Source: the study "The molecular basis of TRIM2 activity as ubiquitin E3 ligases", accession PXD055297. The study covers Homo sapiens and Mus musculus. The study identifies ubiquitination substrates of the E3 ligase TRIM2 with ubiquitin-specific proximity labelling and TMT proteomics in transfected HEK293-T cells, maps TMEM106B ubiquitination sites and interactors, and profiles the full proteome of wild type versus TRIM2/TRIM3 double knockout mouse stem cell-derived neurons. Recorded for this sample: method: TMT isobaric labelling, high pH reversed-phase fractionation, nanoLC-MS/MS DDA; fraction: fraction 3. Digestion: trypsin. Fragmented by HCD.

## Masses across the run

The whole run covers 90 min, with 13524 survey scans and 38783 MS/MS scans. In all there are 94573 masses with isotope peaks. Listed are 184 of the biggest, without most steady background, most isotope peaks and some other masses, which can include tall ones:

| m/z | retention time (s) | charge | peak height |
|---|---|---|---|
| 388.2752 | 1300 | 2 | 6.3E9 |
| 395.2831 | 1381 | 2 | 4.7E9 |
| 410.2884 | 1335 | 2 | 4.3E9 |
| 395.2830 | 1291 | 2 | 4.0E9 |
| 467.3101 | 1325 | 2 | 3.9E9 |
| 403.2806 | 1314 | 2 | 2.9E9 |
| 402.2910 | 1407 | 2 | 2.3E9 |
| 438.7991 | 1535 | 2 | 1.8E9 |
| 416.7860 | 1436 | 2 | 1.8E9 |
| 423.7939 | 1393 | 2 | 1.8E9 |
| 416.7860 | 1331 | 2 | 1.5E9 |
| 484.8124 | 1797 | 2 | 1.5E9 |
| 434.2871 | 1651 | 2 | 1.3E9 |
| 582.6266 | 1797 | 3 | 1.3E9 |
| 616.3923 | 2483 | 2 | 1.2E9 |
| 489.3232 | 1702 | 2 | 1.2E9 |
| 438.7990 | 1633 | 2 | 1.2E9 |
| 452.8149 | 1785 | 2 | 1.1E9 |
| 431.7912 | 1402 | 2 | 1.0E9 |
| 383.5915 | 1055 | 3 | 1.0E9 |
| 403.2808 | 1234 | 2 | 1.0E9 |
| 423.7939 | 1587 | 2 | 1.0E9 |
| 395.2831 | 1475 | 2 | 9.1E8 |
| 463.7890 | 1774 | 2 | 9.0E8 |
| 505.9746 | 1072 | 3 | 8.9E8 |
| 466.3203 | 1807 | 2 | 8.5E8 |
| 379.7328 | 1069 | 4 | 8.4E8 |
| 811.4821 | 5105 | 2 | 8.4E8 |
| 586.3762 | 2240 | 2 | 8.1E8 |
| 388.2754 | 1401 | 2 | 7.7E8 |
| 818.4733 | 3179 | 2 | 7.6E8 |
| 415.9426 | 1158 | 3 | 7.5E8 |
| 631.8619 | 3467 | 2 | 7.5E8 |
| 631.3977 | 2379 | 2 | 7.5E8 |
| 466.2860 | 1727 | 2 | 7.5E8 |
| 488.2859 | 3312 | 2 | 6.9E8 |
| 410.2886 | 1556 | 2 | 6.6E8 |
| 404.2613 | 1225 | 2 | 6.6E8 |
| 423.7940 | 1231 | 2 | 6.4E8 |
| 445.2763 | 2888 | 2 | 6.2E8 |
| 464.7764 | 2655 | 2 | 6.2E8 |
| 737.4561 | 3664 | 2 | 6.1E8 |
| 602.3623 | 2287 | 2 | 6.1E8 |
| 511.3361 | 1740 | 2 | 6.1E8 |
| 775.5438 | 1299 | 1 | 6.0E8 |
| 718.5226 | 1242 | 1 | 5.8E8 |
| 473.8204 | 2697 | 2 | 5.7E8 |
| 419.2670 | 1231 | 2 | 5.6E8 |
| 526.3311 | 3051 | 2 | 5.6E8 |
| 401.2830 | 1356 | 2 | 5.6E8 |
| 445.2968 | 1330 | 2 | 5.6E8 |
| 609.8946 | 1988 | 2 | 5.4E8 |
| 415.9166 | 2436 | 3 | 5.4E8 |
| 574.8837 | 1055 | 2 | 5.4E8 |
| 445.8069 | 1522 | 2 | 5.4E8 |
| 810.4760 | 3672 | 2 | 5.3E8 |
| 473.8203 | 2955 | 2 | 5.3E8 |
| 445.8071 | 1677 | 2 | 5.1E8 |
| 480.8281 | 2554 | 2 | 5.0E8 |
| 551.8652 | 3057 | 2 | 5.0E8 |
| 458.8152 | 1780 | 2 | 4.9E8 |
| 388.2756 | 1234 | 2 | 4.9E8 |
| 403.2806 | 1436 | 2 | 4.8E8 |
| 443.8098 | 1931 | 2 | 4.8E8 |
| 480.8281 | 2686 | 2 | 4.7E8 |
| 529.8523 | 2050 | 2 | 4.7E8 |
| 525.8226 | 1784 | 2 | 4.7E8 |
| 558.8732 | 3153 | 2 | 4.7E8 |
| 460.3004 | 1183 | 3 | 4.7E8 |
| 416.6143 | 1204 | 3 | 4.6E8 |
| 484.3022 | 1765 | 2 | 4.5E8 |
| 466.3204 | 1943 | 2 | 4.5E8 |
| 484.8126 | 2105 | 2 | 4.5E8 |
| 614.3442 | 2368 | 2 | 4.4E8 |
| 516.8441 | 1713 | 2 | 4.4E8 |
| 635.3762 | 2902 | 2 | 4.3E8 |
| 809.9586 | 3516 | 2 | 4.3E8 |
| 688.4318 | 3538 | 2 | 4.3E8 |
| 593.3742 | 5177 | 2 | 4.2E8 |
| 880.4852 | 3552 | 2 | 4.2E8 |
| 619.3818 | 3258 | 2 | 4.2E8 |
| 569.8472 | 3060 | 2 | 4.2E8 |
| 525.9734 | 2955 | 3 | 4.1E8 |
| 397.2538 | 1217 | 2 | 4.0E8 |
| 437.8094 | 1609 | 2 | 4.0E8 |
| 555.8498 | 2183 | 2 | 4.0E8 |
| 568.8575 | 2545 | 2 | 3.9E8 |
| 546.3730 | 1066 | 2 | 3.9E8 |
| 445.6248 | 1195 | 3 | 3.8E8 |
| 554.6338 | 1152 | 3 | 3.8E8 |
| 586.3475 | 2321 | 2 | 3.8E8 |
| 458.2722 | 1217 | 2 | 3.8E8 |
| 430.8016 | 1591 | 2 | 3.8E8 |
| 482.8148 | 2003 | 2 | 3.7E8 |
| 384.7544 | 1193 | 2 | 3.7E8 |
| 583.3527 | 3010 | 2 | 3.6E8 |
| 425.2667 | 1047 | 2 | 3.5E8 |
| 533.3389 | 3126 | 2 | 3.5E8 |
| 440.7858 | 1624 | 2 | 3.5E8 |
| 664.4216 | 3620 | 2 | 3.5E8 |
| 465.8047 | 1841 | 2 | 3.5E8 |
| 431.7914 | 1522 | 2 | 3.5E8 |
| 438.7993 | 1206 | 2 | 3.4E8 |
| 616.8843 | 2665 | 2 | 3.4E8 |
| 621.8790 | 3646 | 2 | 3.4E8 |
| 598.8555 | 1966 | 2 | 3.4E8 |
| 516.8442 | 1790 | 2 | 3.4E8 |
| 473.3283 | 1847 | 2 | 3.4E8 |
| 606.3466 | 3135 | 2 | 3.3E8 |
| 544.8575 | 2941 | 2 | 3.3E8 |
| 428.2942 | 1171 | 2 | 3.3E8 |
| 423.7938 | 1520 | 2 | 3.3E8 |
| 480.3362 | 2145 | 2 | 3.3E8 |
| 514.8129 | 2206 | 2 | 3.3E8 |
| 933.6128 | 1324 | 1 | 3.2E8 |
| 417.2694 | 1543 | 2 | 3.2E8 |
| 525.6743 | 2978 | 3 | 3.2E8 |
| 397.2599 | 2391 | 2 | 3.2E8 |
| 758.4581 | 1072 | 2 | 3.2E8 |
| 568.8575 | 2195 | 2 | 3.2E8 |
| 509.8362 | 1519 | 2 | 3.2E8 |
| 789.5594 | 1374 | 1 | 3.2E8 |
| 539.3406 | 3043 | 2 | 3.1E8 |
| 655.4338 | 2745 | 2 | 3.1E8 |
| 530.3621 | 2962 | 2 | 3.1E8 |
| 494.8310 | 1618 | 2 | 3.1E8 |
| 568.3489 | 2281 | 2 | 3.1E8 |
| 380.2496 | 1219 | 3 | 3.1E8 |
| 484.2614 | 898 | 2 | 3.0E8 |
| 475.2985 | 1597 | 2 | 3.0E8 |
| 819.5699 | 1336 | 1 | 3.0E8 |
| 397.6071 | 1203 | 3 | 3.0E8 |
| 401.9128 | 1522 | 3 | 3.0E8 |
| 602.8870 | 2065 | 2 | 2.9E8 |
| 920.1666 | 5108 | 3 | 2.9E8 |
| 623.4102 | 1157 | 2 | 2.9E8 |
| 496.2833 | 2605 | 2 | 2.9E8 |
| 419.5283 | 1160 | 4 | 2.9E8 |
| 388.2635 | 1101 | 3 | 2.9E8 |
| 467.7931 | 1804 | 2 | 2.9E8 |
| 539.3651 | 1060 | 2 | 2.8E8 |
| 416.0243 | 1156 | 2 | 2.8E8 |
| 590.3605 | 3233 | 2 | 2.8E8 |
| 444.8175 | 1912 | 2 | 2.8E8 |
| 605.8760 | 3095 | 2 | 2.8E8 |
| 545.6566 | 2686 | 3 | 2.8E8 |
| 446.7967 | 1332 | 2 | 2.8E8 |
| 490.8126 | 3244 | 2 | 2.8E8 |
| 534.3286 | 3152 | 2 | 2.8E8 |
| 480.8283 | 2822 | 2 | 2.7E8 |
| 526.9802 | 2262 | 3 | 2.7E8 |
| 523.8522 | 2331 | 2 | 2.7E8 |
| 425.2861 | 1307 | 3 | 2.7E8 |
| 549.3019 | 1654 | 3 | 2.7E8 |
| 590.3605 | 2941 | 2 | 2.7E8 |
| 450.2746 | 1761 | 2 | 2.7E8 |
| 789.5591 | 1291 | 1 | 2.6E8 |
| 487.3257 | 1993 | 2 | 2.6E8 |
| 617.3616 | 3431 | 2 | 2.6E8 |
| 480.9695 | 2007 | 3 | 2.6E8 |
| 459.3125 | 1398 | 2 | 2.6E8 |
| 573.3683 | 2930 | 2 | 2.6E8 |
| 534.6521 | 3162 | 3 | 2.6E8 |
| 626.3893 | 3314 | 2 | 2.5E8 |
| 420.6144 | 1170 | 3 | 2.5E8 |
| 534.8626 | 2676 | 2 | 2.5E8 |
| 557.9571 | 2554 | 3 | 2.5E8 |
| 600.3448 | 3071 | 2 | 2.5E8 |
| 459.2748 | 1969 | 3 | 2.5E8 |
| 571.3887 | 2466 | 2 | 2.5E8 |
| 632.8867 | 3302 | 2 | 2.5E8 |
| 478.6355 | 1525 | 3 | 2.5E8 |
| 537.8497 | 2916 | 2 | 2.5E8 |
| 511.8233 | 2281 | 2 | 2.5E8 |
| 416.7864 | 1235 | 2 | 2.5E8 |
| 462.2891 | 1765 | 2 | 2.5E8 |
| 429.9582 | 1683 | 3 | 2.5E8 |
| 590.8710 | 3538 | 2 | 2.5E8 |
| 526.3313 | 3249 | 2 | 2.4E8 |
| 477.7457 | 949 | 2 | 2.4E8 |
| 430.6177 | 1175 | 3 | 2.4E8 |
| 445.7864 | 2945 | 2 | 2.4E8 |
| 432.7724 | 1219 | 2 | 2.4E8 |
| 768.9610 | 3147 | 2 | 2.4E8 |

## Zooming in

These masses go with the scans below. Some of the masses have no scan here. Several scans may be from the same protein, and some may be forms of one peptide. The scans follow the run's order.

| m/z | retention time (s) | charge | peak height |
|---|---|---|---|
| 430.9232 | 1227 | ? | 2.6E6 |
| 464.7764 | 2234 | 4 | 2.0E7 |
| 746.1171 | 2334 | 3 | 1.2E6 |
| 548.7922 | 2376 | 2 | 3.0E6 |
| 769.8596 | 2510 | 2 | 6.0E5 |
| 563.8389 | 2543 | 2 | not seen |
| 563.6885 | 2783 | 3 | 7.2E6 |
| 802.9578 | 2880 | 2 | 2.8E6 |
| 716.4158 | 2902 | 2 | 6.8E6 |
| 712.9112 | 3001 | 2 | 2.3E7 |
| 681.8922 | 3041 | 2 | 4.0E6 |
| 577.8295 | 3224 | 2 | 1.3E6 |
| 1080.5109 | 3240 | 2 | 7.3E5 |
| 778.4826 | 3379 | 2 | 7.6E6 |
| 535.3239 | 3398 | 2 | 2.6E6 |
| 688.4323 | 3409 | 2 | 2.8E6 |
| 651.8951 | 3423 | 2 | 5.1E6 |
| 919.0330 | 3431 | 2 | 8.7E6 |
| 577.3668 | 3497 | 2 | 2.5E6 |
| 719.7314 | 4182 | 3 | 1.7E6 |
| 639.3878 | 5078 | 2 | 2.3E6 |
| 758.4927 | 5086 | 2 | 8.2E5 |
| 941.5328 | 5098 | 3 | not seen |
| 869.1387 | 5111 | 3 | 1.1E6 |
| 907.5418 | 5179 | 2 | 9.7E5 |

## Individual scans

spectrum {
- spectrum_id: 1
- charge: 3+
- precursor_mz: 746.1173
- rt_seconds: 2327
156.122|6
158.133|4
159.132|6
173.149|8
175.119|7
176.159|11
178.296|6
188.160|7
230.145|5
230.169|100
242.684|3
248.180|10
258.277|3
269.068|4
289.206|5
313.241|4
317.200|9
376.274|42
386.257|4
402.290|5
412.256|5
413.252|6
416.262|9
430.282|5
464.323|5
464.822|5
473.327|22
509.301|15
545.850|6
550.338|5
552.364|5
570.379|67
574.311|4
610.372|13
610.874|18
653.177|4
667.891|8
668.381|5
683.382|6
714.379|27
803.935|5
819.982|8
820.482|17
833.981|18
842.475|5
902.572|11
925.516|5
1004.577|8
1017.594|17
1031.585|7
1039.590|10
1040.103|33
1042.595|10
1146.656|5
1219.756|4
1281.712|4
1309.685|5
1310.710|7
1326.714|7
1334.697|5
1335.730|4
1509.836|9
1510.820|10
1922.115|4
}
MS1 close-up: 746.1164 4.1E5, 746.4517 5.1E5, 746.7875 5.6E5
Peak identities: 376.274: y1, 473.327: y2, 570.379: y3, 464.323: y4++, 545.850: y5++, 1219.756: y6, 610.372: y6++, 667.891: y7++, 317.200: b1, 430.282: b2, 902.572: b4, 1017.594: b5, 509.301: b5++, 1146.656: b6, 1309.685: b7, 833.981: b8++, 552.364: y3-H2O, 289.206: a1, 402.290: a2, 1281.712: a7, 230.169: intact tag, 464.822: y4++ 13C, 610.874: y6++ 13C
Proposed sequence: [TMT6plex]-SIK[TMT6plex]DDEYK[TMT6plex]PPK[TMT6plex]
Certainty: confident, 99%

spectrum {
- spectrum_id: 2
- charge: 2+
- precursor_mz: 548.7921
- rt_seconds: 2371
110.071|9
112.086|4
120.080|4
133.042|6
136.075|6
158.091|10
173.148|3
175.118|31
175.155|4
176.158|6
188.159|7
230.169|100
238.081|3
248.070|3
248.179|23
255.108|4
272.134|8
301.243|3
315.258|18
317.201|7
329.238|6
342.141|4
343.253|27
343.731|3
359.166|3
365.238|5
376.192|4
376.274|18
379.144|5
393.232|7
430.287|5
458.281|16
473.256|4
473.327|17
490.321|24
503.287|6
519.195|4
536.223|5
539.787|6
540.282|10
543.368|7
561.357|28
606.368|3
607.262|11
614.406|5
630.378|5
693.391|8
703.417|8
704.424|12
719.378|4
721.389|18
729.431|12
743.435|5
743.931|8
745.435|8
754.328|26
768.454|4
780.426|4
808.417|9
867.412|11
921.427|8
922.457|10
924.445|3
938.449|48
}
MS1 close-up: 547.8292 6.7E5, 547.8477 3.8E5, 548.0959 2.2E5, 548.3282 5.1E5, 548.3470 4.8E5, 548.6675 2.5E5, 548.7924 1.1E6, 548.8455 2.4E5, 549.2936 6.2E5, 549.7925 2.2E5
Peak identities: 175.118: y1, 376.192: y3, 536.223: y4, 607.262: y5, 754.328: y6, 343.253: b1, 490.321: b2, 561.357: b3, 721.389: b4, 808.417: b5, 922.457: b6, 158.091: y1-NH3, 272.134: y2-NH3, 359.166: y3-NH3, 519.195: y4-NH3, 315.258: a1, 693.391: a4, 780.426: a5, 539.787: p-H2O++, 540.282: p-NH3++, 379.144: int(FAC[Carbamidomethyl]), 112.086: imm(R-NH3), 120.080: imm(F), 133.042: imm(C(cam)), 230.169: intact tag
Proposed sequence: [TMT6plex]-LFAC[Carbamidomethyl]SNR
Certainty: confident, 99%

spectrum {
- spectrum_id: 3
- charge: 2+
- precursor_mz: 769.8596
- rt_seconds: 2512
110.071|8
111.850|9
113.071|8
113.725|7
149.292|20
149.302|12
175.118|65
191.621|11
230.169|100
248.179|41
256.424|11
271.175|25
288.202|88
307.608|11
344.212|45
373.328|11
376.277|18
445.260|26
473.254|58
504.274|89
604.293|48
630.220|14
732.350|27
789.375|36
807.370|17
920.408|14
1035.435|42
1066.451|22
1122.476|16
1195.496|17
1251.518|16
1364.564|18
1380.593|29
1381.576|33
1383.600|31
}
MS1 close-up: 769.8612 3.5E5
Peak identities: 175.118: y1, 288.202: y2, 504.274: y4, 807.370: y7, 1066.451: y9, 1195.496: y10, 344.212: b1, 473.254: b2, 604.293: b3, 732.350: b4, 789.375: b5, 920.408: b6, 1035.435: b7, 1122.476: b8, 1251.518: b9, 271.175: y2-NH3, 445.260: a2, 230.169: intact tag
Proposed sequence: [TMT6plex]-NEMQGMDSELR
Certainty: confident, 99%

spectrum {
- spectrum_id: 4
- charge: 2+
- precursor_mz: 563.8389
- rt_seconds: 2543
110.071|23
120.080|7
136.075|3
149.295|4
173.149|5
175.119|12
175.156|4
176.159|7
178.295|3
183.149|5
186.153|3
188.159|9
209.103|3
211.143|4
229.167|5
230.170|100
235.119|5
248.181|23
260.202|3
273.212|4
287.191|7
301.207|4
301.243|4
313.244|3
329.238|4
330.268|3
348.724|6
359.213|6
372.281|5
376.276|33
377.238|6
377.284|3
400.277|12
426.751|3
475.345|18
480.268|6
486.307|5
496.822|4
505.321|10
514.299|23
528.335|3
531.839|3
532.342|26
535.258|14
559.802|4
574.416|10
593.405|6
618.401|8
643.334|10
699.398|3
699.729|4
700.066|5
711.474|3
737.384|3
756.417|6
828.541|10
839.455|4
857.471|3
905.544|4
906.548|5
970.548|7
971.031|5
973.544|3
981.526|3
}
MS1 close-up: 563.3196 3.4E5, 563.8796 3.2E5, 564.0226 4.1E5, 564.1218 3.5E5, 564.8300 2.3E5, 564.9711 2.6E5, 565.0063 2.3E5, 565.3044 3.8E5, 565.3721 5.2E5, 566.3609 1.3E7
Peak identities: -
Proposed sequence: no peptide assigned

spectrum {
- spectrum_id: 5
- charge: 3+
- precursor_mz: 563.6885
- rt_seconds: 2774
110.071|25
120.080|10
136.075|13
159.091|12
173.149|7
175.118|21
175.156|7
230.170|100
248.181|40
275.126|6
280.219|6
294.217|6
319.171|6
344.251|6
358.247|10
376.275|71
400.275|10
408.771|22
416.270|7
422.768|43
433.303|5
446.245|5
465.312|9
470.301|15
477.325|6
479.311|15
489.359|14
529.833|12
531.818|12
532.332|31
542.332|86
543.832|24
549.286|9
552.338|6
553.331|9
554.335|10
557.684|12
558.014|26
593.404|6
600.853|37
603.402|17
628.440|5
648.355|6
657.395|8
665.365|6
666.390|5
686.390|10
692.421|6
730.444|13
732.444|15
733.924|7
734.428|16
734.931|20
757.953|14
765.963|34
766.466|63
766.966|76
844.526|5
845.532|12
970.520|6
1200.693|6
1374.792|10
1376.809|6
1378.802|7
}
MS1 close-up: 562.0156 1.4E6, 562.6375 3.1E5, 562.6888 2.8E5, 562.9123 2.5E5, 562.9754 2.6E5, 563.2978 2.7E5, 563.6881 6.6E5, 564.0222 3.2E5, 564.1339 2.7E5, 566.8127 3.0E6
Peak identities: 376.275: y1, 489.359: y2, 603.402: y3, 732.444: y4, 845.532: y5, 294.217: b1++, 358.247: b2++, 844.526: b3, 422.768: b3++, 479.311: b4++, 543.832: b5++, 1200.693: b6, 600.853: b6++, 657.395: b7++, 470.301: b4-H2O++, 557.684: p-H2O+++, 558.014: p-NH3+++, 230.170: intact tag
Proposed sequence: [TMT6plex]-K[TMT6plex]QELENLK[TMT6plex]
Certainty: probable, 90%
Not ruled out: [TMT6plex]-K[TMT6plex]QEIENLK[TMT6plex] [unlikely, 5%]

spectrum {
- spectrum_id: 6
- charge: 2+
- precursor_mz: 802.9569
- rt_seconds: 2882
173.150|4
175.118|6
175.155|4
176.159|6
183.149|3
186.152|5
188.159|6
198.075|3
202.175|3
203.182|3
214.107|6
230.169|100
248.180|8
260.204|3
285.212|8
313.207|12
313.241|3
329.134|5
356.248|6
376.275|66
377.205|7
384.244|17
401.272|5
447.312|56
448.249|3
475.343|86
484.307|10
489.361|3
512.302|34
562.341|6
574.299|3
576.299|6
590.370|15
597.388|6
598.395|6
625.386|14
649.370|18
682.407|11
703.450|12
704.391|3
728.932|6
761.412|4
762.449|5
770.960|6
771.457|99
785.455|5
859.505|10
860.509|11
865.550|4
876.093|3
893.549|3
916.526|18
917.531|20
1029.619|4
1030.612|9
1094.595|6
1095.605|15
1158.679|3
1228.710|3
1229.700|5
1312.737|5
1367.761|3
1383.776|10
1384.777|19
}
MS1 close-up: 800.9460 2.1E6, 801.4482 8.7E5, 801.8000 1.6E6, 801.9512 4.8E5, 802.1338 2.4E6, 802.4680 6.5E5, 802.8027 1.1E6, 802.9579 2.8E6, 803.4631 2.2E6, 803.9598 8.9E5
Peak identities: 376.275: y1, 447.312: y2, 562.341: y3, 649.370: y4, 762.449: y5, 859.505: y6, 916.526: y7, 1029.619: y8, 1228.710: y10, 377.205: b1, 576.299: b3, 384.244: b2-CH4SO, 512.302: b3-CH4SO, 625.386: b4-CH4SO, 682.407: b5-CH4SO, 770.960: p-CH4SO++, 230.169: intact tag, 860.509: y6 13C, 917.531: y7 13C
Proposed sequence: [TMT6plex]-M[Oxidation]AQLGPISDAK[TMT6plex]
Certainty: confident, 99%

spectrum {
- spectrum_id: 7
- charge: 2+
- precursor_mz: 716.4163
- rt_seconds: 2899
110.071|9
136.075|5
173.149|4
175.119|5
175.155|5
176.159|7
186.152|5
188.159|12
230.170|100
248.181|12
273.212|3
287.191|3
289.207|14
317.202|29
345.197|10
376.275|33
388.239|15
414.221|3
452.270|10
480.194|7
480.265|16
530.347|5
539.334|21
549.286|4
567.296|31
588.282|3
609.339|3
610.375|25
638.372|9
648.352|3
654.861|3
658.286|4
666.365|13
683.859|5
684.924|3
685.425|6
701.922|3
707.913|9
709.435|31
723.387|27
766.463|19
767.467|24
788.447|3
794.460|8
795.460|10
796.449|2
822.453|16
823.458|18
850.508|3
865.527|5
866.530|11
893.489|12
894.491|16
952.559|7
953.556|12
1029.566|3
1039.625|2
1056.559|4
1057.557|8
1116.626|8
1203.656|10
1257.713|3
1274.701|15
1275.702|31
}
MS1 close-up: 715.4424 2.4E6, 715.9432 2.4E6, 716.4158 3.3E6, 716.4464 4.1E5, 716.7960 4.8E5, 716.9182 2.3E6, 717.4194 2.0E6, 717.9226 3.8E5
Peak identities: 376.275: y1, 539.334: y2, 610.375: y3, 766.463: y5, 865.527: y6, 952.559: y7, 317.202: b1, 480.265: b2, 567.296: b3, 666.365: b4, 723.387: b5, 822.453: b6, 893.489: b7, 1056.559: b8, 549.286: b3-H2O, 648.352: b4-H2O, 289.207: a1, 452.270: a2, 638.372: a4, 794.460: a6, 136.075: imm(Y), 230.170: intact tag
Proposed sequence: [TMT6plex]-SYSVGVAYK[TMT6plex]
Certainty: confident, 99%

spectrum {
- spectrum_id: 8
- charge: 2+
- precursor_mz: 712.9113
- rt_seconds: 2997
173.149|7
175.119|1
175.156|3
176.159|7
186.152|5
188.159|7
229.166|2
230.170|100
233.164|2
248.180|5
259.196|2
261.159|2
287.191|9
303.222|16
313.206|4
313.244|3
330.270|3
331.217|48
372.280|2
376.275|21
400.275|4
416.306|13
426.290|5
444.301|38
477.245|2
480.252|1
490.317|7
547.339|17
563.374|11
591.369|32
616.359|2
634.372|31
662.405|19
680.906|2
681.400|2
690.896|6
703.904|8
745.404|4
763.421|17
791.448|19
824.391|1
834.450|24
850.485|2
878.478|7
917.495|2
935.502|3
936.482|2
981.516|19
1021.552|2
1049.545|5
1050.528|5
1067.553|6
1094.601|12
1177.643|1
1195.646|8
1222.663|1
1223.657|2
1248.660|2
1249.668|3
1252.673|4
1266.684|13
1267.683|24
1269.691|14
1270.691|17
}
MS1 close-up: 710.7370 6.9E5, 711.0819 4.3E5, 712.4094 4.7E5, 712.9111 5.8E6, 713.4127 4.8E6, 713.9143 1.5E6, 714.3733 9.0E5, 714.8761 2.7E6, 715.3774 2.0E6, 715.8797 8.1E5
Peak identities: 376.275: y1, 490.317: y2, 547.339: y3, 634.372: y4, 763.421: y5, 834.450: y6, 981.516: y7, 1094.601: y8, 331.217: b1, 444.301: b2, 591.369: b3, 662.405: b4, 791.448: b5, 878.478: b6, 935.502: b7, 1049.545: b8, 616.359: y4-H2O, 745.404: y5-H2O, 426.290: b2-H2O, 917.495: b7-H2O, 303.222: a1, 416.306: a2, 563.374: a3, 850.485: a6, 1021.552: a8, 703.904: p-H2O++, 233.164: int(LF-CO), 261.159: int(LF), 230.170: intact tag
Proposed sequence: [TMT6plex]-TLFAESGNK[TMT6plex]
Certainty: confident, 99%

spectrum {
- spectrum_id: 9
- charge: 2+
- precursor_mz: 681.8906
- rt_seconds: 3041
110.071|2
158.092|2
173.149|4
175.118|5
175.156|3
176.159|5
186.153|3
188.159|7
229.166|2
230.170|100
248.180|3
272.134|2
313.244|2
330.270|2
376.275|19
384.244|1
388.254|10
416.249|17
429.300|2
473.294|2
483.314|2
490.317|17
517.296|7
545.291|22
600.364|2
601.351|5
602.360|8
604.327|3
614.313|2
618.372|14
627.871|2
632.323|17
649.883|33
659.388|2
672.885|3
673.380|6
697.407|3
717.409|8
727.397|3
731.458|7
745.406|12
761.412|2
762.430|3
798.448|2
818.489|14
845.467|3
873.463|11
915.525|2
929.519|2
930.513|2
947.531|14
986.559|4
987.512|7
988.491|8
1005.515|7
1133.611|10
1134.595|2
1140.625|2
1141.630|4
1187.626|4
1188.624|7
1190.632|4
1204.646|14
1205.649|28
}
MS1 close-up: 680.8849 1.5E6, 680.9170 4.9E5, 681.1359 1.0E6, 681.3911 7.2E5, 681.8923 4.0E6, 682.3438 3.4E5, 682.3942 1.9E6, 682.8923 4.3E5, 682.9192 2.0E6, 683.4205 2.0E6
Peak identities: 376.275: y1, 490.317: y2, 618.372: y3, 731.458: y4, 818.489: y5, 947.531: y6, 416.249: b1, 545.291: b2, 632.323: b3, 745.406: b4, 873.463: b5, 987.512: b6, 473.294: y2-NH3, 600.364: y3-H2O, 601.351: y3-NH3, 929.519: y6-H2O, 930.513: y6-NH3, 614.313: b3-H2O, 727.397: b4-H2O, 388.254: a1, 517.296: a2, 604.327: a3, 717.409: a4, 845.467: a5, 672.885: p-H2O++, 673.380: p-NH3++, 230.170: intact tag
Proposed sequence: [TMT6plex]-WESLQNK[TMT6plex]
Certainty: confident, 99%

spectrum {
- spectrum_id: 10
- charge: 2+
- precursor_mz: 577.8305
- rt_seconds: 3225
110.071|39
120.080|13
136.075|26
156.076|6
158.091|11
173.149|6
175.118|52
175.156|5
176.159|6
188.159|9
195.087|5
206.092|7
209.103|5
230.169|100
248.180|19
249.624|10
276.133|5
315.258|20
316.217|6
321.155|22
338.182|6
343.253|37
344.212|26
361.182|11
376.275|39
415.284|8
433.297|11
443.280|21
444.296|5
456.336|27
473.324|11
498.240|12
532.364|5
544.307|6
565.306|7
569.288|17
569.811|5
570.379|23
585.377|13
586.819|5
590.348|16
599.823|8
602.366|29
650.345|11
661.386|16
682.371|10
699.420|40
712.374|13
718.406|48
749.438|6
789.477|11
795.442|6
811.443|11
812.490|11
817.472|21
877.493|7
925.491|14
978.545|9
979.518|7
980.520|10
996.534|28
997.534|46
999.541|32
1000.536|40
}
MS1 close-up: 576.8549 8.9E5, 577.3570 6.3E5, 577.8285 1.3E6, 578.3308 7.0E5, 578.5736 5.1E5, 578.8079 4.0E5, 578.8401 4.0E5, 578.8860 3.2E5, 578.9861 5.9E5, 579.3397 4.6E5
Peak identities: 175.118: y1, 338.182: y2, 565.306: y5, 712.374: y6, 811.443: y7, 344.212: b1, 443.280: b2, 590.348: b3, 661.386: b4, 718.406: b5, 817.472: b6, 158.091: y1-NH3, 321.155: y2-NH3, 316.217: a1, 415.284: a2, 789.477: a6, 276.133: int(FAG), 120.080: imm(F), 136.075: imm(Y), 230.169: intact tag
Proposed sequence: [TMT6plex]-NVFAGVYR
Certainty: confident, 99%
Probably co-isolated: [TMT6plex]-TITGFQTHTTPVLLAHGER (4+), giving 361.182: y3, 498.240: y4, 602.366: b4, 749.438: b5, 795.442: y7, 877.493: b6, 978.545: b7

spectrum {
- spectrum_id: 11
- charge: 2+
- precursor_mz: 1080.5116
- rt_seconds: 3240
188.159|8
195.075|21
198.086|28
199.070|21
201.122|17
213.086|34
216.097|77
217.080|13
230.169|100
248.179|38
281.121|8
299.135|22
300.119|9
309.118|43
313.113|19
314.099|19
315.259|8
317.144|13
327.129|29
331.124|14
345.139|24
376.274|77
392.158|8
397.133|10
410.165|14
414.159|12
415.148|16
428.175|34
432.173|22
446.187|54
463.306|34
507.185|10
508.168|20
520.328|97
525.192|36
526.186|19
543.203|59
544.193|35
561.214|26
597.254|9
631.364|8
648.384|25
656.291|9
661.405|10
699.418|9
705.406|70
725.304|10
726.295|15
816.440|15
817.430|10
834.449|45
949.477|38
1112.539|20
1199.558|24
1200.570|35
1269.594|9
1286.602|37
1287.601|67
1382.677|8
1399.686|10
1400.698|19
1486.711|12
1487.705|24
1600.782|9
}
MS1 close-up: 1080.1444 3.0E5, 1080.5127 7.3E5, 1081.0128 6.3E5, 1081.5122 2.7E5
Peak identities: 376.274: y1, 463.306: y2, 520.328: y3, 648.384: y4, 705.406: y5, 834.449: y6, 949.477: y7, 1112.539: y8, 1286.602: y10, 1399.686: y11, 1486.711: y12, 345.139: b3, 446.187: b4, 561.214: b5, 631.364: y4-NH3, 816.440: y6-H2O, 817.430: y6-NH3, 213.086: b2-H2O, 327.129: b3-H2O, 428.175: b4-H2O, 543.203: b5-H2O, 656.291: b6-H2O, 317.144: a3, 198.086: int(TN-H2O), 199.070: int(TD-H2O), 201.122: int(LS), 216.097: int(TN), 217.080: int(TD), 313.113: int(NTD-H2O), 331.124: int(NTD), 432.173: int(TNTD), 230.169: intact tag
Proposed sequence: [Acetyl]-STNTDLSLSSYDEGQGSK[TMT6plex]
Certainty: confident, 99%

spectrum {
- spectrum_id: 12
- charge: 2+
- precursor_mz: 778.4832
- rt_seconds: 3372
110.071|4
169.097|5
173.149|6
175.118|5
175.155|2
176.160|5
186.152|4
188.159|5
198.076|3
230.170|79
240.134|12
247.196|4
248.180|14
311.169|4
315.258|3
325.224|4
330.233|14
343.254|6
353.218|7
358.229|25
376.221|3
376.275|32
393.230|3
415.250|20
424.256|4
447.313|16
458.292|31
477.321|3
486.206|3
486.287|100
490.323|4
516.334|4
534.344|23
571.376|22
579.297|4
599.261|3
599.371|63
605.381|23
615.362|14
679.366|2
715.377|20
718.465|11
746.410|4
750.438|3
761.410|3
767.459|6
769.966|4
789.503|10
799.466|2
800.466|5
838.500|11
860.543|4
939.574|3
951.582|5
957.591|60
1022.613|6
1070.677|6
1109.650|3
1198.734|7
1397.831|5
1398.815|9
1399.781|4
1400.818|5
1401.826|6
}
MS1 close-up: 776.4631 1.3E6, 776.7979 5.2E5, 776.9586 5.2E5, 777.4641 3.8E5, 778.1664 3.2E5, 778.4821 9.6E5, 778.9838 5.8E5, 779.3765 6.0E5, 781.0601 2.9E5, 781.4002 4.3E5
Peak identities: 376.275: y1, 447.313: y2, 534.344: y3, 605.381: y4, 718.465: y5, 789.503: y6, 860.543: y7, 957.591: y8, 1070.677: y9, 1198.734: y11, 358.229: b1, 415.250: b2, 486.287: b3, 599.371: b4, 767.459: b6, 838.500: b7, 951.582: b8, 1022.613: b9, 1109.650: b10, 516.334: y3-H2O, 939.574: y8-H2O, 750.438: b6-NH3, 330.233: a1, 458.292: a3, 571.376: a4, 769.966: p-NH3++, 169.097: int(PA), 240.134: int(PAA), 353.218: int(AIPA), 424.256: int(PAAIA), 230.170: intact tag
Proposed sequence: [TMT6plex]-QGAIPAAIASAK[TMT6plex]
Certainty: confident, 99%

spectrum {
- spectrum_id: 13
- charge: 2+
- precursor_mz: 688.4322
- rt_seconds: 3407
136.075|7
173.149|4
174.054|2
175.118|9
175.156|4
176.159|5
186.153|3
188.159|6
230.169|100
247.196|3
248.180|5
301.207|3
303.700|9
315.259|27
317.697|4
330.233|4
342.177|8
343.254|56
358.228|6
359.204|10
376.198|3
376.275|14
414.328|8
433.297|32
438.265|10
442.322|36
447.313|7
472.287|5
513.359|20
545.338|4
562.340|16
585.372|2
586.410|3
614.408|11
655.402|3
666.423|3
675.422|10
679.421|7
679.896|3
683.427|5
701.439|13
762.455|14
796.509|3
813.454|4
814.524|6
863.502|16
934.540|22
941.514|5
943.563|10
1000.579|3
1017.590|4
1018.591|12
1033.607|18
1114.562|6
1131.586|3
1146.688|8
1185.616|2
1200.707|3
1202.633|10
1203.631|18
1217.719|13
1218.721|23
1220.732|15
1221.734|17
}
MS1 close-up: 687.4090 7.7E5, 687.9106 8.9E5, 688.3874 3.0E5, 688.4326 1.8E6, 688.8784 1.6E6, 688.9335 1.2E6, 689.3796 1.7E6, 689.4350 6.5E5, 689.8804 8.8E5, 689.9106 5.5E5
Peak identities: 376.275: y1, 433.297: y2, 562.340: y3, 675.422: y4, 762.455: y5, 863.502: y6, 934.540: y7, 1033.607: y8, 343.254: b1, 442.322: b2, 513.359: b3, 614.408: b4, 701.439: b5, 814.524: b6, 943.563: b7, 1000.579: b8, 683.427: b5-H2O, 796.509: b6-H2O, 315.259: a1, 414.328: a2, 586.410: a4, 679.421: p-H2O++, 230.169: intact tag
Proposed sequence: [TMT6plex]-LVATSLEGK[TMT6plex]
Certainty: confident, 99%

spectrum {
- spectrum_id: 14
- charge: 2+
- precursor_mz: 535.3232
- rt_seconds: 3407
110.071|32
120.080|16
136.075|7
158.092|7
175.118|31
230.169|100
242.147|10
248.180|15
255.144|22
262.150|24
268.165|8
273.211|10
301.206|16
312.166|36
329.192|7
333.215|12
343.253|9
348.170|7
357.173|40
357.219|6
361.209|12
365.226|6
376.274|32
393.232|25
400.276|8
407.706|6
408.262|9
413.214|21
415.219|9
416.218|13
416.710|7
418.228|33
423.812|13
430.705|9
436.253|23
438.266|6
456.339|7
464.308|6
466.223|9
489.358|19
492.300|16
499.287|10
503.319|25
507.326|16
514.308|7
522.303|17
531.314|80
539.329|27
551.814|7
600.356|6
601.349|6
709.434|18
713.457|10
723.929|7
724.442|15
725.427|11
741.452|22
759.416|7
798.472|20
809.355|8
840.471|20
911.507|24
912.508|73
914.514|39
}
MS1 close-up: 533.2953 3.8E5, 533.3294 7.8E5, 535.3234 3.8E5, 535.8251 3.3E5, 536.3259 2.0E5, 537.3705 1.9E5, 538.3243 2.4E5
Peak identities: 175.118: y1, 329.192: y3, 539.329: y5, 709.434: y7, 361.209: b1, 418.228: b2, 531.314: b3, 741.452: b5, 798.472: b6, 158.092: y1-NH3, 255.144: y2-NH3, 312.166: y3-NH3, 522.303: y5-NH3, 333.215: a1, 503.319: a3, 713.457: a5, 268.165: int(GIP), 230.169: intact tag
Proposed sequence: [TMT6plex]-MGIPLGPR
Certainty: confident, 98%

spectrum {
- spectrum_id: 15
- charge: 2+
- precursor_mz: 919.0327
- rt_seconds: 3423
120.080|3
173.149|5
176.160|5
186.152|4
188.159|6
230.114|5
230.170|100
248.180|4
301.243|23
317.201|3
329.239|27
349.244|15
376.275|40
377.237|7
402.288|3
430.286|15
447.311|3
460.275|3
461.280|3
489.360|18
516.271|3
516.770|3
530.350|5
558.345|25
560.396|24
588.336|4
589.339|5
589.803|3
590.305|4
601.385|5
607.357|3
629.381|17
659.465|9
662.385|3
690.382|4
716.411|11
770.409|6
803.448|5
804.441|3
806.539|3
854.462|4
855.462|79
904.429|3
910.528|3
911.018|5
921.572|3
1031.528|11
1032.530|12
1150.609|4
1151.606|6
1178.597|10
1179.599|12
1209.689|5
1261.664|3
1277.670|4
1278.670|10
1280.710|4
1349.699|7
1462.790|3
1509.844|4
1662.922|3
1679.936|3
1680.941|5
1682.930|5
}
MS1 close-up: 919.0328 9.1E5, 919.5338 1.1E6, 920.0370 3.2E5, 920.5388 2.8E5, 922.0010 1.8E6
Peak identities: 376.275: y1, 489.360: y2, 560.396: y3, 659.465: y4, 806.539: y5, 329.239: b1, 430.286: b2, 558.345: b3, 629.381: b4, 716.411: b5, 803.448: b6, 1031.528: b8, 1178.597: b9, 1277.670: b10, 301.243: a1, 402.288: a2, 530.350: a3, 601.385: a4, 1150.609: a9, 120.080: imm(F), 230.170: intact tag, 1032.530: b8 13C, 1151.606: a9 13C, 1179.599: b9 13C
Proposed sequence: [TMT6plex]-VTQASSNNFVAIK[TMT6plex]
Certainty: confident, 99%

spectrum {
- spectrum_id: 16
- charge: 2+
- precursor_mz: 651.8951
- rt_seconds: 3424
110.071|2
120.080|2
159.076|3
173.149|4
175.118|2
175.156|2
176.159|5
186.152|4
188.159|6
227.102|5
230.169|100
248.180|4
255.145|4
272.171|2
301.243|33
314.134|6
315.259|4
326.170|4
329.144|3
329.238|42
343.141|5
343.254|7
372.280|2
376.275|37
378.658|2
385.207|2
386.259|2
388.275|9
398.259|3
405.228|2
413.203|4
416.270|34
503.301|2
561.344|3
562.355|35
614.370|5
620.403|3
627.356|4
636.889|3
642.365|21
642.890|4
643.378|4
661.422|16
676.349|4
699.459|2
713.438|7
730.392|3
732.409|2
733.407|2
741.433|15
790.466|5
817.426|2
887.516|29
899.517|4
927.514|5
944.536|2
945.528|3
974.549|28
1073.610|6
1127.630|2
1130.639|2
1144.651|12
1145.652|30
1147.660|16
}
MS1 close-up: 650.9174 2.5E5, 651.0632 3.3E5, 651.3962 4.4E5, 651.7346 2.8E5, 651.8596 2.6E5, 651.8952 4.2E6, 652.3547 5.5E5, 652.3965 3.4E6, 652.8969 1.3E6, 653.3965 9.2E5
Peak identities: 376.275: y1, 562.355: y2, 661.422: y3, 790.466: y4, 887.516: y5, 974.549: y6, 329.238: b1, 416.270: b2, 642.365: b4, 741.433: b5, 927.514: b6, 398.259: b2-H2O, 301.243: a1, 388.275: a2, 614.370: a4, 713.438: a5, 899.517: a6, 642.890: p-H2O++, 643.378: p-NH3++, 227.102: int(PE), 314.134: int(SPE), 326.170: int(PEV), 413.203: int(SPEV), 230.169: intact tag
Proposed sequence: [TMT6plex]-VSPEVWK[TMT6plex]
Certainty: confident, 99%

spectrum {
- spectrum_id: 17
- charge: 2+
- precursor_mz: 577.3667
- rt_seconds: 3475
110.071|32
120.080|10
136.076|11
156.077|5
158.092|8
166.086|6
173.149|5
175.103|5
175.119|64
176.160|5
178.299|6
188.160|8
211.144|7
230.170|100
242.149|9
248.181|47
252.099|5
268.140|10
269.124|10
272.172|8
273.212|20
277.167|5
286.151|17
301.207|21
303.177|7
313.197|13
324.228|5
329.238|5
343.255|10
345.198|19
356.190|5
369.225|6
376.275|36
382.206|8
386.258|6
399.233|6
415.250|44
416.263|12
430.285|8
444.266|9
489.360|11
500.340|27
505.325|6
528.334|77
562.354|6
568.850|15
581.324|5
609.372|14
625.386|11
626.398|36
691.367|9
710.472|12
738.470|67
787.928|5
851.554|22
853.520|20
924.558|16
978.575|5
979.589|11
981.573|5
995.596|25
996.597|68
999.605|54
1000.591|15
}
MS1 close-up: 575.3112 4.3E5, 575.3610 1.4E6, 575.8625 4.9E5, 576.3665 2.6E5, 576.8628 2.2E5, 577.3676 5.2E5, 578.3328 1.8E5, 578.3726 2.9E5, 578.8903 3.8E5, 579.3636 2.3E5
Peak identities: 175.119: y1, 303.177: y2, 416.263: y3, 626.398: y5, 853.520: y7, 301.207: b1, 415.250: b2, 528.334: b3, 625.386: b4, 738.470: b5, 851.554: b6, 158.092: y1-NH3, 286.151: y2-NH3, 399.233: y3-NH3, 609.372: y5-NH3, 273.212: a1, 500.340: a3, 710.472: a5, 568.850: p-NH3++, 211.144: int(LP), 242.149: int(LQ), 324.228: int(LPL), 230.170: intact tag
Proposed sequence: [TMT6plex]-ANLPLLQR
Certainty: confident, 99%

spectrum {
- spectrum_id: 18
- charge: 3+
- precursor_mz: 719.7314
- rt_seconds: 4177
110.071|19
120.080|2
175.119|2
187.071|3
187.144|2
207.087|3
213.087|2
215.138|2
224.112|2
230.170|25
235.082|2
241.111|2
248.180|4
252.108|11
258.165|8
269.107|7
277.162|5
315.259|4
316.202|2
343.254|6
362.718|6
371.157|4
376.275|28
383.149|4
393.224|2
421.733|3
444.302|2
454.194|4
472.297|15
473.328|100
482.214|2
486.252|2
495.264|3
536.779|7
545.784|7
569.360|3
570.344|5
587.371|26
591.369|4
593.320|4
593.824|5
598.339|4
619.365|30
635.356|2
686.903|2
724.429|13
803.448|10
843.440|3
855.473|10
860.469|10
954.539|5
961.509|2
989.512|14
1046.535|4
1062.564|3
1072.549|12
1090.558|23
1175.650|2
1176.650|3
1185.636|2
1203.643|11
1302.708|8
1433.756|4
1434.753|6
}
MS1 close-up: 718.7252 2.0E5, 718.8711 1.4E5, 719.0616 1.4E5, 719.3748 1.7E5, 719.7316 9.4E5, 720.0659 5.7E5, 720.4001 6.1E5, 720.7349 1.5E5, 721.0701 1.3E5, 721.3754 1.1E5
Peak identities: 376.275: y1, 473.328: y2, 587.371: y3, 724.429: y4, 362.718: y4++, 855.473: y5, 954.539: y6, 843.440: y13++, 343.254: b1, 472.297: b2, 619.365: b3, 803.448: b5, 860.469: b6, 989.512: b7, 1090.558: b8, 1203.643: b9, 1302.708: b10, 1433.756: b11, 569.360: y3-H2O, 570.344: y3-NH3, 1072.549: b8-H2O, 1185.636: b9-H2O, 315.259: a1, 444.302: a2, 591.369: a3, 1062.564: a8, 1175.650: a9, 187.071: int(GE), 187.144: int(TI-CO), 215.138: int(TI), 224.112: int(HN-CO), 241.111: int(MH-CO), 252.108: int(HN), 269.107: int(MH), 371.157: int(PSGE), 383.149: int(MHN), 482.214: int(VMHN), 110.071: imm(H), 120.080: imm(F), 230.170: intact tag, 1176.650: a9 13C, 1434.753: b11 13C
Proposed sequence: [TMT6plex]-LEFPSGETIVMHNPK[TMT6plex]
Certainty: confident, 99%

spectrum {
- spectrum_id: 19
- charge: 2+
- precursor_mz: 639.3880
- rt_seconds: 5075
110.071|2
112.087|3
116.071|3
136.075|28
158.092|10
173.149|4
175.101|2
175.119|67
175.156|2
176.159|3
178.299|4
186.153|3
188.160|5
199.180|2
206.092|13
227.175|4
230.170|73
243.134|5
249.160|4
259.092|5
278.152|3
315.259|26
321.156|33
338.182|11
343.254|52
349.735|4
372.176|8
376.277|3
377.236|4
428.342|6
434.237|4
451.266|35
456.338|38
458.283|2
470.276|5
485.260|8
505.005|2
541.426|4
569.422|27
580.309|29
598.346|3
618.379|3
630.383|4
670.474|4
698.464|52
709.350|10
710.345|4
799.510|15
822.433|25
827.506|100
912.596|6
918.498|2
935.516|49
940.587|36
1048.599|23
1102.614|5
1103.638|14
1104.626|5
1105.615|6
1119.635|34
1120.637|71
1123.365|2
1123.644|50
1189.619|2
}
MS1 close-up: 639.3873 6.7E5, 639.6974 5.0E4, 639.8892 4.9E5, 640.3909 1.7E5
Peak identities: 175.119: y1, 338.182: y2, 451.266: y3, 580.309: y4, 709.350: y5, 822.433: y6, 935.516: y7, 343.254: b1, 456.338: b2, 569.422: b3, 698.464: b4, 827.506: b5, 940.587: b6, 158.092: y1-NH3, 321.156: y2-NH3, 434.237: y3-NH3, 918.498: y7-NH3, 315.259: a1, 428.342: a2, 541.426: a3, 670.474: a4, 799.510: a5, 912.596: a6, 630.383: p-H2O++, 199.180: int(LL-CO), 227.175: int(LL), 243.134: int(LE), 259.092: int(EE), 372.176: int(LEE), 485.260: int(LLEE), 112.087: imm(R-NH3), 136.075: imm(Y), 230.170: intact tag
Proposed sequence: [TMT6plex]-LLLEEIYR
Certainty: confident, 99%

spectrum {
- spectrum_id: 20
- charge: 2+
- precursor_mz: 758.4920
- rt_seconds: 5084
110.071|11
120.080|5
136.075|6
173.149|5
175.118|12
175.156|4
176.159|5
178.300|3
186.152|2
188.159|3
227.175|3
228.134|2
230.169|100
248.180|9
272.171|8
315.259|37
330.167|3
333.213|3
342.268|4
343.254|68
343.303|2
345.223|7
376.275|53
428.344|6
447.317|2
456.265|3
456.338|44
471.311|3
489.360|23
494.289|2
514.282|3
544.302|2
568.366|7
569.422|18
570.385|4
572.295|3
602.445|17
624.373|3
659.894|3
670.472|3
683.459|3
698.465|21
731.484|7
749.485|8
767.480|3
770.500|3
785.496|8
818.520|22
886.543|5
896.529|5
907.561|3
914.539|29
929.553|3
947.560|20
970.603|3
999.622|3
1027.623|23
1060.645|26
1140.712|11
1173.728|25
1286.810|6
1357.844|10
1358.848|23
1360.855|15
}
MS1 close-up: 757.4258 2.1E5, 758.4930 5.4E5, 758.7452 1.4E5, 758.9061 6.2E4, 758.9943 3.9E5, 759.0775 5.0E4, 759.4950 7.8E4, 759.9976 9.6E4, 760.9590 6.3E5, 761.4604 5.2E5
Peak identities: 376.275: y1, 489.360: y2, 602.445: y3, 731.484: y4, 818.520: y5, 947.560: y6, 1060.645: y7, 1173.728: y8, 343.254: b1, 456.338: b2, 569.422: b3, 698.465: b4, 785.496: b5, 914.539: b6, 1027.623: b7, 1140.712: b8, 929.553: y6-H2O, 767.480: b5-H2O, 896.529: b6-H2O, 315.259: a1, 428.344: a2, 670.472: a4, 886.543: a6, 999.622: a7, 749.485: p-H2O++, 227.175: int(IL), 330.167: int(LES), 230.169: intact tag
Proposed sequence: [TMT6plex]-IILESELIK[TMT6plex]
Certainty: confident, 99%

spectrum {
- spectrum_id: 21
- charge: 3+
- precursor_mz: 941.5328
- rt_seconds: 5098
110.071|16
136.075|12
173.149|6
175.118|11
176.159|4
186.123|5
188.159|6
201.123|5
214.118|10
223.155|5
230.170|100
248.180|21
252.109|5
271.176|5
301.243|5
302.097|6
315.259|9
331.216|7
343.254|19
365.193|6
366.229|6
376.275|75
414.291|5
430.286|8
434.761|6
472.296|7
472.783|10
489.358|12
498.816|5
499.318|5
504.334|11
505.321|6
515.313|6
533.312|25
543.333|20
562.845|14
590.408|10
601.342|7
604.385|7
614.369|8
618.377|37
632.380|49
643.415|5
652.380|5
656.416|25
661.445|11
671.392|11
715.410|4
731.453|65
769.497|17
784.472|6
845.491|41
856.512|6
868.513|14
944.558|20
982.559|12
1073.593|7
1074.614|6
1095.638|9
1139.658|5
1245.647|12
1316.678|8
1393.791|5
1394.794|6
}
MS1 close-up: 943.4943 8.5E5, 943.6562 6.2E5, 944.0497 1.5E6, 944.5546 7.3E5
Peak identities: 376.275: y1, 504.334: y2, 618.377: y3, 366.229: y4++, 868.513: y5, 434.761: y5++, 982.559: y6, 1095.638: y7, 1393.791: y11, 331.216: b1, 533.312: b3, 632.380: b4, 731.453: b5, 845.491: b6, 944.558: b7, 1073.593: b8, 1245.647: b10, 1316.678: b11, 601.342: y3-NH3, 614.369: b4-H2O, 505.321: a3, 604.385: a4, 186.123: int(VN-CO), 201.123: int(TV), 214.118: int(VN), 252.109: int(NH), 302.097: int(EGD), 365.193: int(LNH), 110.071: imm(H), 230.170: intact tag, 1394.794: y11 13C
Proposed sequence: [TMT6plex]-TTTVVNVEGDALGAGILNHLNQK[TMT6plex]
Certainty: confident, 99%

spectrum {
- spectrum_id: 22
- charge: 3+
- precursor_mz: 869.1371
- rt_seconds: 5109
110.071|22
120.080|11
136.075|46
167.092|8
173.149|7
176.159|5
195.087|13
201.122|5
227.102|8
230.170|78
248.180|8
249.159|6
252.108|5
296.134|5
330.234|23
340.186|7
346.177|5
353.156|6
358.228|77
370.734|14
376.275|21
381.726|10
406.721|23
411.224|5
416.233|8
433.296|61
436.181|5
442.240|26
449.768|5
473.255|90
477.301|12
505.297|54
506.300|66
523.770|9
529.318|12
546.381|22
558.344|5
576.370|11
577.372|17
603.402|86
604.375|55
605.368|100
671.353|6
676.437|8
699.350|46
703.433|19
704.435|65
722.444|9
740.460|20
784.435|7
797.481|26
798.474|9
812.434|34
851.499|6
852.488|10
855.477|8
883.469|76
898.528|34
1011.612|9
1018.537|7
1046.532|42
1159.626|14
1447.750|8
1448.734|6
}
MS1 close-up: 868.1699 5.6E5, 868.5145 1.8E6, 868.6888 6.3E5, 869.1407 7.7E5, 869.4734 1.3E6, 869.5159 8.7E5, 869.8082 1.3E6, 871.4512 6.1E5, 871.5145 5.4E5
Peak identities: 376.275: y1, 433.296: y2, 546.381: y3, 603.402: y4, 740.460: y5, 370.734: y5++, 797.481: y6, 898.528: y7, 449.768: y7++, 1011.612: y8, 358.228: b1, 473.255: b2, 699.350: b4, 812.434: b5, 883.469: b6, 1046.532: b7, 1159.626: b8, 330.234: a1, 671.353: a4, 784.435: a5, 855.477: a6, 1018.537: a7, 167.092: int(GH-CO), 195.087: int(GH), 201.122: int(IS), 227.102: int(PE), 252.108: int(GHG), 296.134: int(TGH), 340.186: int(PEL), 353.156: int(TGHG), 411.224: int(PELA), 436.181: int(SSNF), 110.071: imm(H), 120.080: imm(F), 136.075: imm(Y), 230.170: intact tag
Proposed sequence: [TMT6plex]-QDPELAYISSNFITGHGIGK[TMT6plex]
Certainty: confident, 99%

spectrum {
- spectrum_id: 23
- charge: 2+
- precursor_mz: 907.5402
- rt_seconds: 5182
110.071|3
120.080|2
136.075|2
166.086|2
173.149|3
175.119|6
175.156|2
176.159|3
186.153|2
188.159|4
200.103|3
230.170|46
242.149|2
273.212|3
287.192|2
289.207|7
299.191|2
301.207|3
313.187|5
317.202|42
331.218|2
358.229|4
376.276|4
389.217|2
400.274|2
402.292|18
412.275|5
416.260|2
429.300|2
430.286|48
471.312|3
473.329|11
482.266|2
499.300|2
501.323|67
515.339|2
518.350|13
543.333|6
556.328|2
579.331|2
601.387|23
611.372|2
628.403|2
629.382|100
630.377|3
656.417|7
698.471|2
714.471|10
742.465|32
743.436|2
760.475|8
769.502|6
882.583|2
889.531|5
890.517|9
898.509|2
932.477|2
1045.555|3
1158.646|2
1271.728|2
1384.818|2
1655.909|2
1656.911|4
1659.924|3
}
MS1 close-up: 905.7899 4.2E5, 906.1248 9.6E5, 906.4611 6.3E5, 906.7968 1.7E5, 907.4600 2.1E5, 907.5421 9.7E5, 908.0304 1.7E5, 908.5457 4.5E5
Peak identities: 175.119: y1, 416.260: y3, 932.477: y8, 1045.555: y9, 1158.646: y10, 1271.728: y11, 1384.818: y12, 301.207: b1, 543.333: b3, 656.417: b4, 769.502: b5, 882.583: b6, 273.212: a1, 515.339: a3, 230.170: intact tag
Proposed sequence: [TMT6plex]-AELLLLQSTAEQLR
Certainty: probable, 90%

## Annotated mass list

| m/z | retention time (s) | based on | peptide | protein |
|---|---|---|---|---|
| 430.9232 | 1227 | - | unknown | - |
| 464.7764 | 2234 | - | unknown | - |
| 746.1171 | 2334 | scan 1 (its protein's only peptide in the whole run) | [TMT6plex]-SIK[TMT6plex]DDEYK[TMT6plex]PPK[TMT6plex] | Slc30a7 (rests on one peptide) |
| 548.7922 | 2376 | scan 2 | [TMT6plex]-LFAC[Carbamidomethyl]SNR | Gsn |
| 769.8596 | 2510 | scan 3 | [TMT6plex]-NEMQGMDSELR | Dicer1 |
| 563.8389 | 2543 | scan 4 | unknown | - |
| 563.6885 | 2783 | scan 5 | [TMT6plex]-K[TMT6plex]QELENLK[TMT6plex] | Cnot10 (or a close relative) |
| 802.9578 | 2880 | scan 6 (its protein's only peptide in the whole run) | [TMT6plex]-M[Oxidation]AQLGPISDAK[TMT6plex] | Ints14 (rests on one peptide) |
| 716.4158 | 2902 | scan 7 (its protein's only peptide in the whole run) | [TMT6plex]-SYSVGVAYK[TMT6plex] | Fsd1l (rests on one peptide) |
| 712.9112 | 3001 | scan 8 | [TMT6plex]-TLFAESGNK[TMT6plex] | Agk |
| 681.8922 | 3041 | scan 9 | [TMT6plex]-WESLQNK[TMT6plex] | Dicer1 |
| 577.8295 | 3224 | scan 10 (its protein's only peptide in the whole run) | [TMT6plex]-NVFAGVYR | Atp2b4 (rests on one peptide) |
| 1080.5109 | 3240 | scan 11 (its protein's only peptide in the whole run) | [Acetyl]-STNTDLSLSSYDEGQGSK[TMT6plex] | Higd1a (rests on one peptide) |
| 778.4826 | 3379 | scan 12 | [TMT6plex]-QGAIPAAIASAK[TMT6plex] | Ubxn4 |
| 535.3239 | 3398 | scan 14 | [TMT6plex]-MGIPLGPR | Sec23ip (or a close relative) |
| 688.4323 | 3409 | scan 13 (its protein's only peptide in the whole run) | [TMT6plex]-LVATSLEGK[TMT6plex] | Dnaaf10 (rests on one peptide) |
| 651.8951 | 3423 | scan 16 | [TMT6plex]-VSPEVWK[TMT6plex] | Agk |
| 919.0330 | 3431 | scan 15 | [TMT6plex]-VTQASSNNFVAIK[TMT6plex] | Ubxn4 |
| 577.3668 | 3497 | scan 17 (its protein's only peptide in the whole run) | [TMT6plex]-ANLPLLQR | Runx1t1 (or a close relative) (rests on one peptide) |
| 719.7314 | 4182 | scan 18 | [TMT6plex]-LEFPSGETIVMHNPK[TMT6plex] | Sec23ip |
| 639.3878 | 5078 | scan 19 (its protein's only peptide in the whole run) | [TMT6plex]-LLLEEIYR | Rcl1 (rests on one peptide) |
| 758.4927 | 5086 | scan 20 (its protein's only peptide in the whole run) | [TMT6plex]-IILESELIK[TMT6plex] | Thada (rests on one peptide) |
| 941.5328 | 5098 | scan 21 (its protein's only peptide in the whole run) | [TMT6plex]-TTTVVNVEGDALGAGILNHLNQK[TMT6plex] | Slc1a4 (rests on one peptide) |
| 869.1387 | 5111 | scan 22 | [TMT6plex]-QDPELAYISSNFITGHGIGK[TMT6plex] | Dicer1 |
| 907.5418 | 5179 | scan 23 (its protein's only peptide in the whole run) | [TMT6plex]-AELLLLQSTAEQLR | Nptxr (rests on one peptide) |

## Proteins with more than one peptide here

- Scans 3, 9 and 22: 3 peptides of Endoribonuclease Dicer (Dicer1, Q8R418). These scans cover residues 467-486, 1024-1030 and 1774-1784 of its 1916 residues.
- Scans 8 and 16: 2 peptides of Acylglycerol kinase, mitochondrial (Agk, Q9ESW4). These scans cover residues 163-171 and 297-303 of its 421 residues.
- Scans 12 and 15: 2 peptides of UBX domain-containing protein 4 (Ubxn4, Q8VCH8). These scans cover residues 5-16 and 45-57 of its 506 residues.
- Scans 14 and 18: 2 peptides of SEC23-interacting protein (Sec23ip, Q6NZC7). These scans cover residues 379-393 and 682-689 of its 998 residues. 1 of the peptides could also come from a close relative.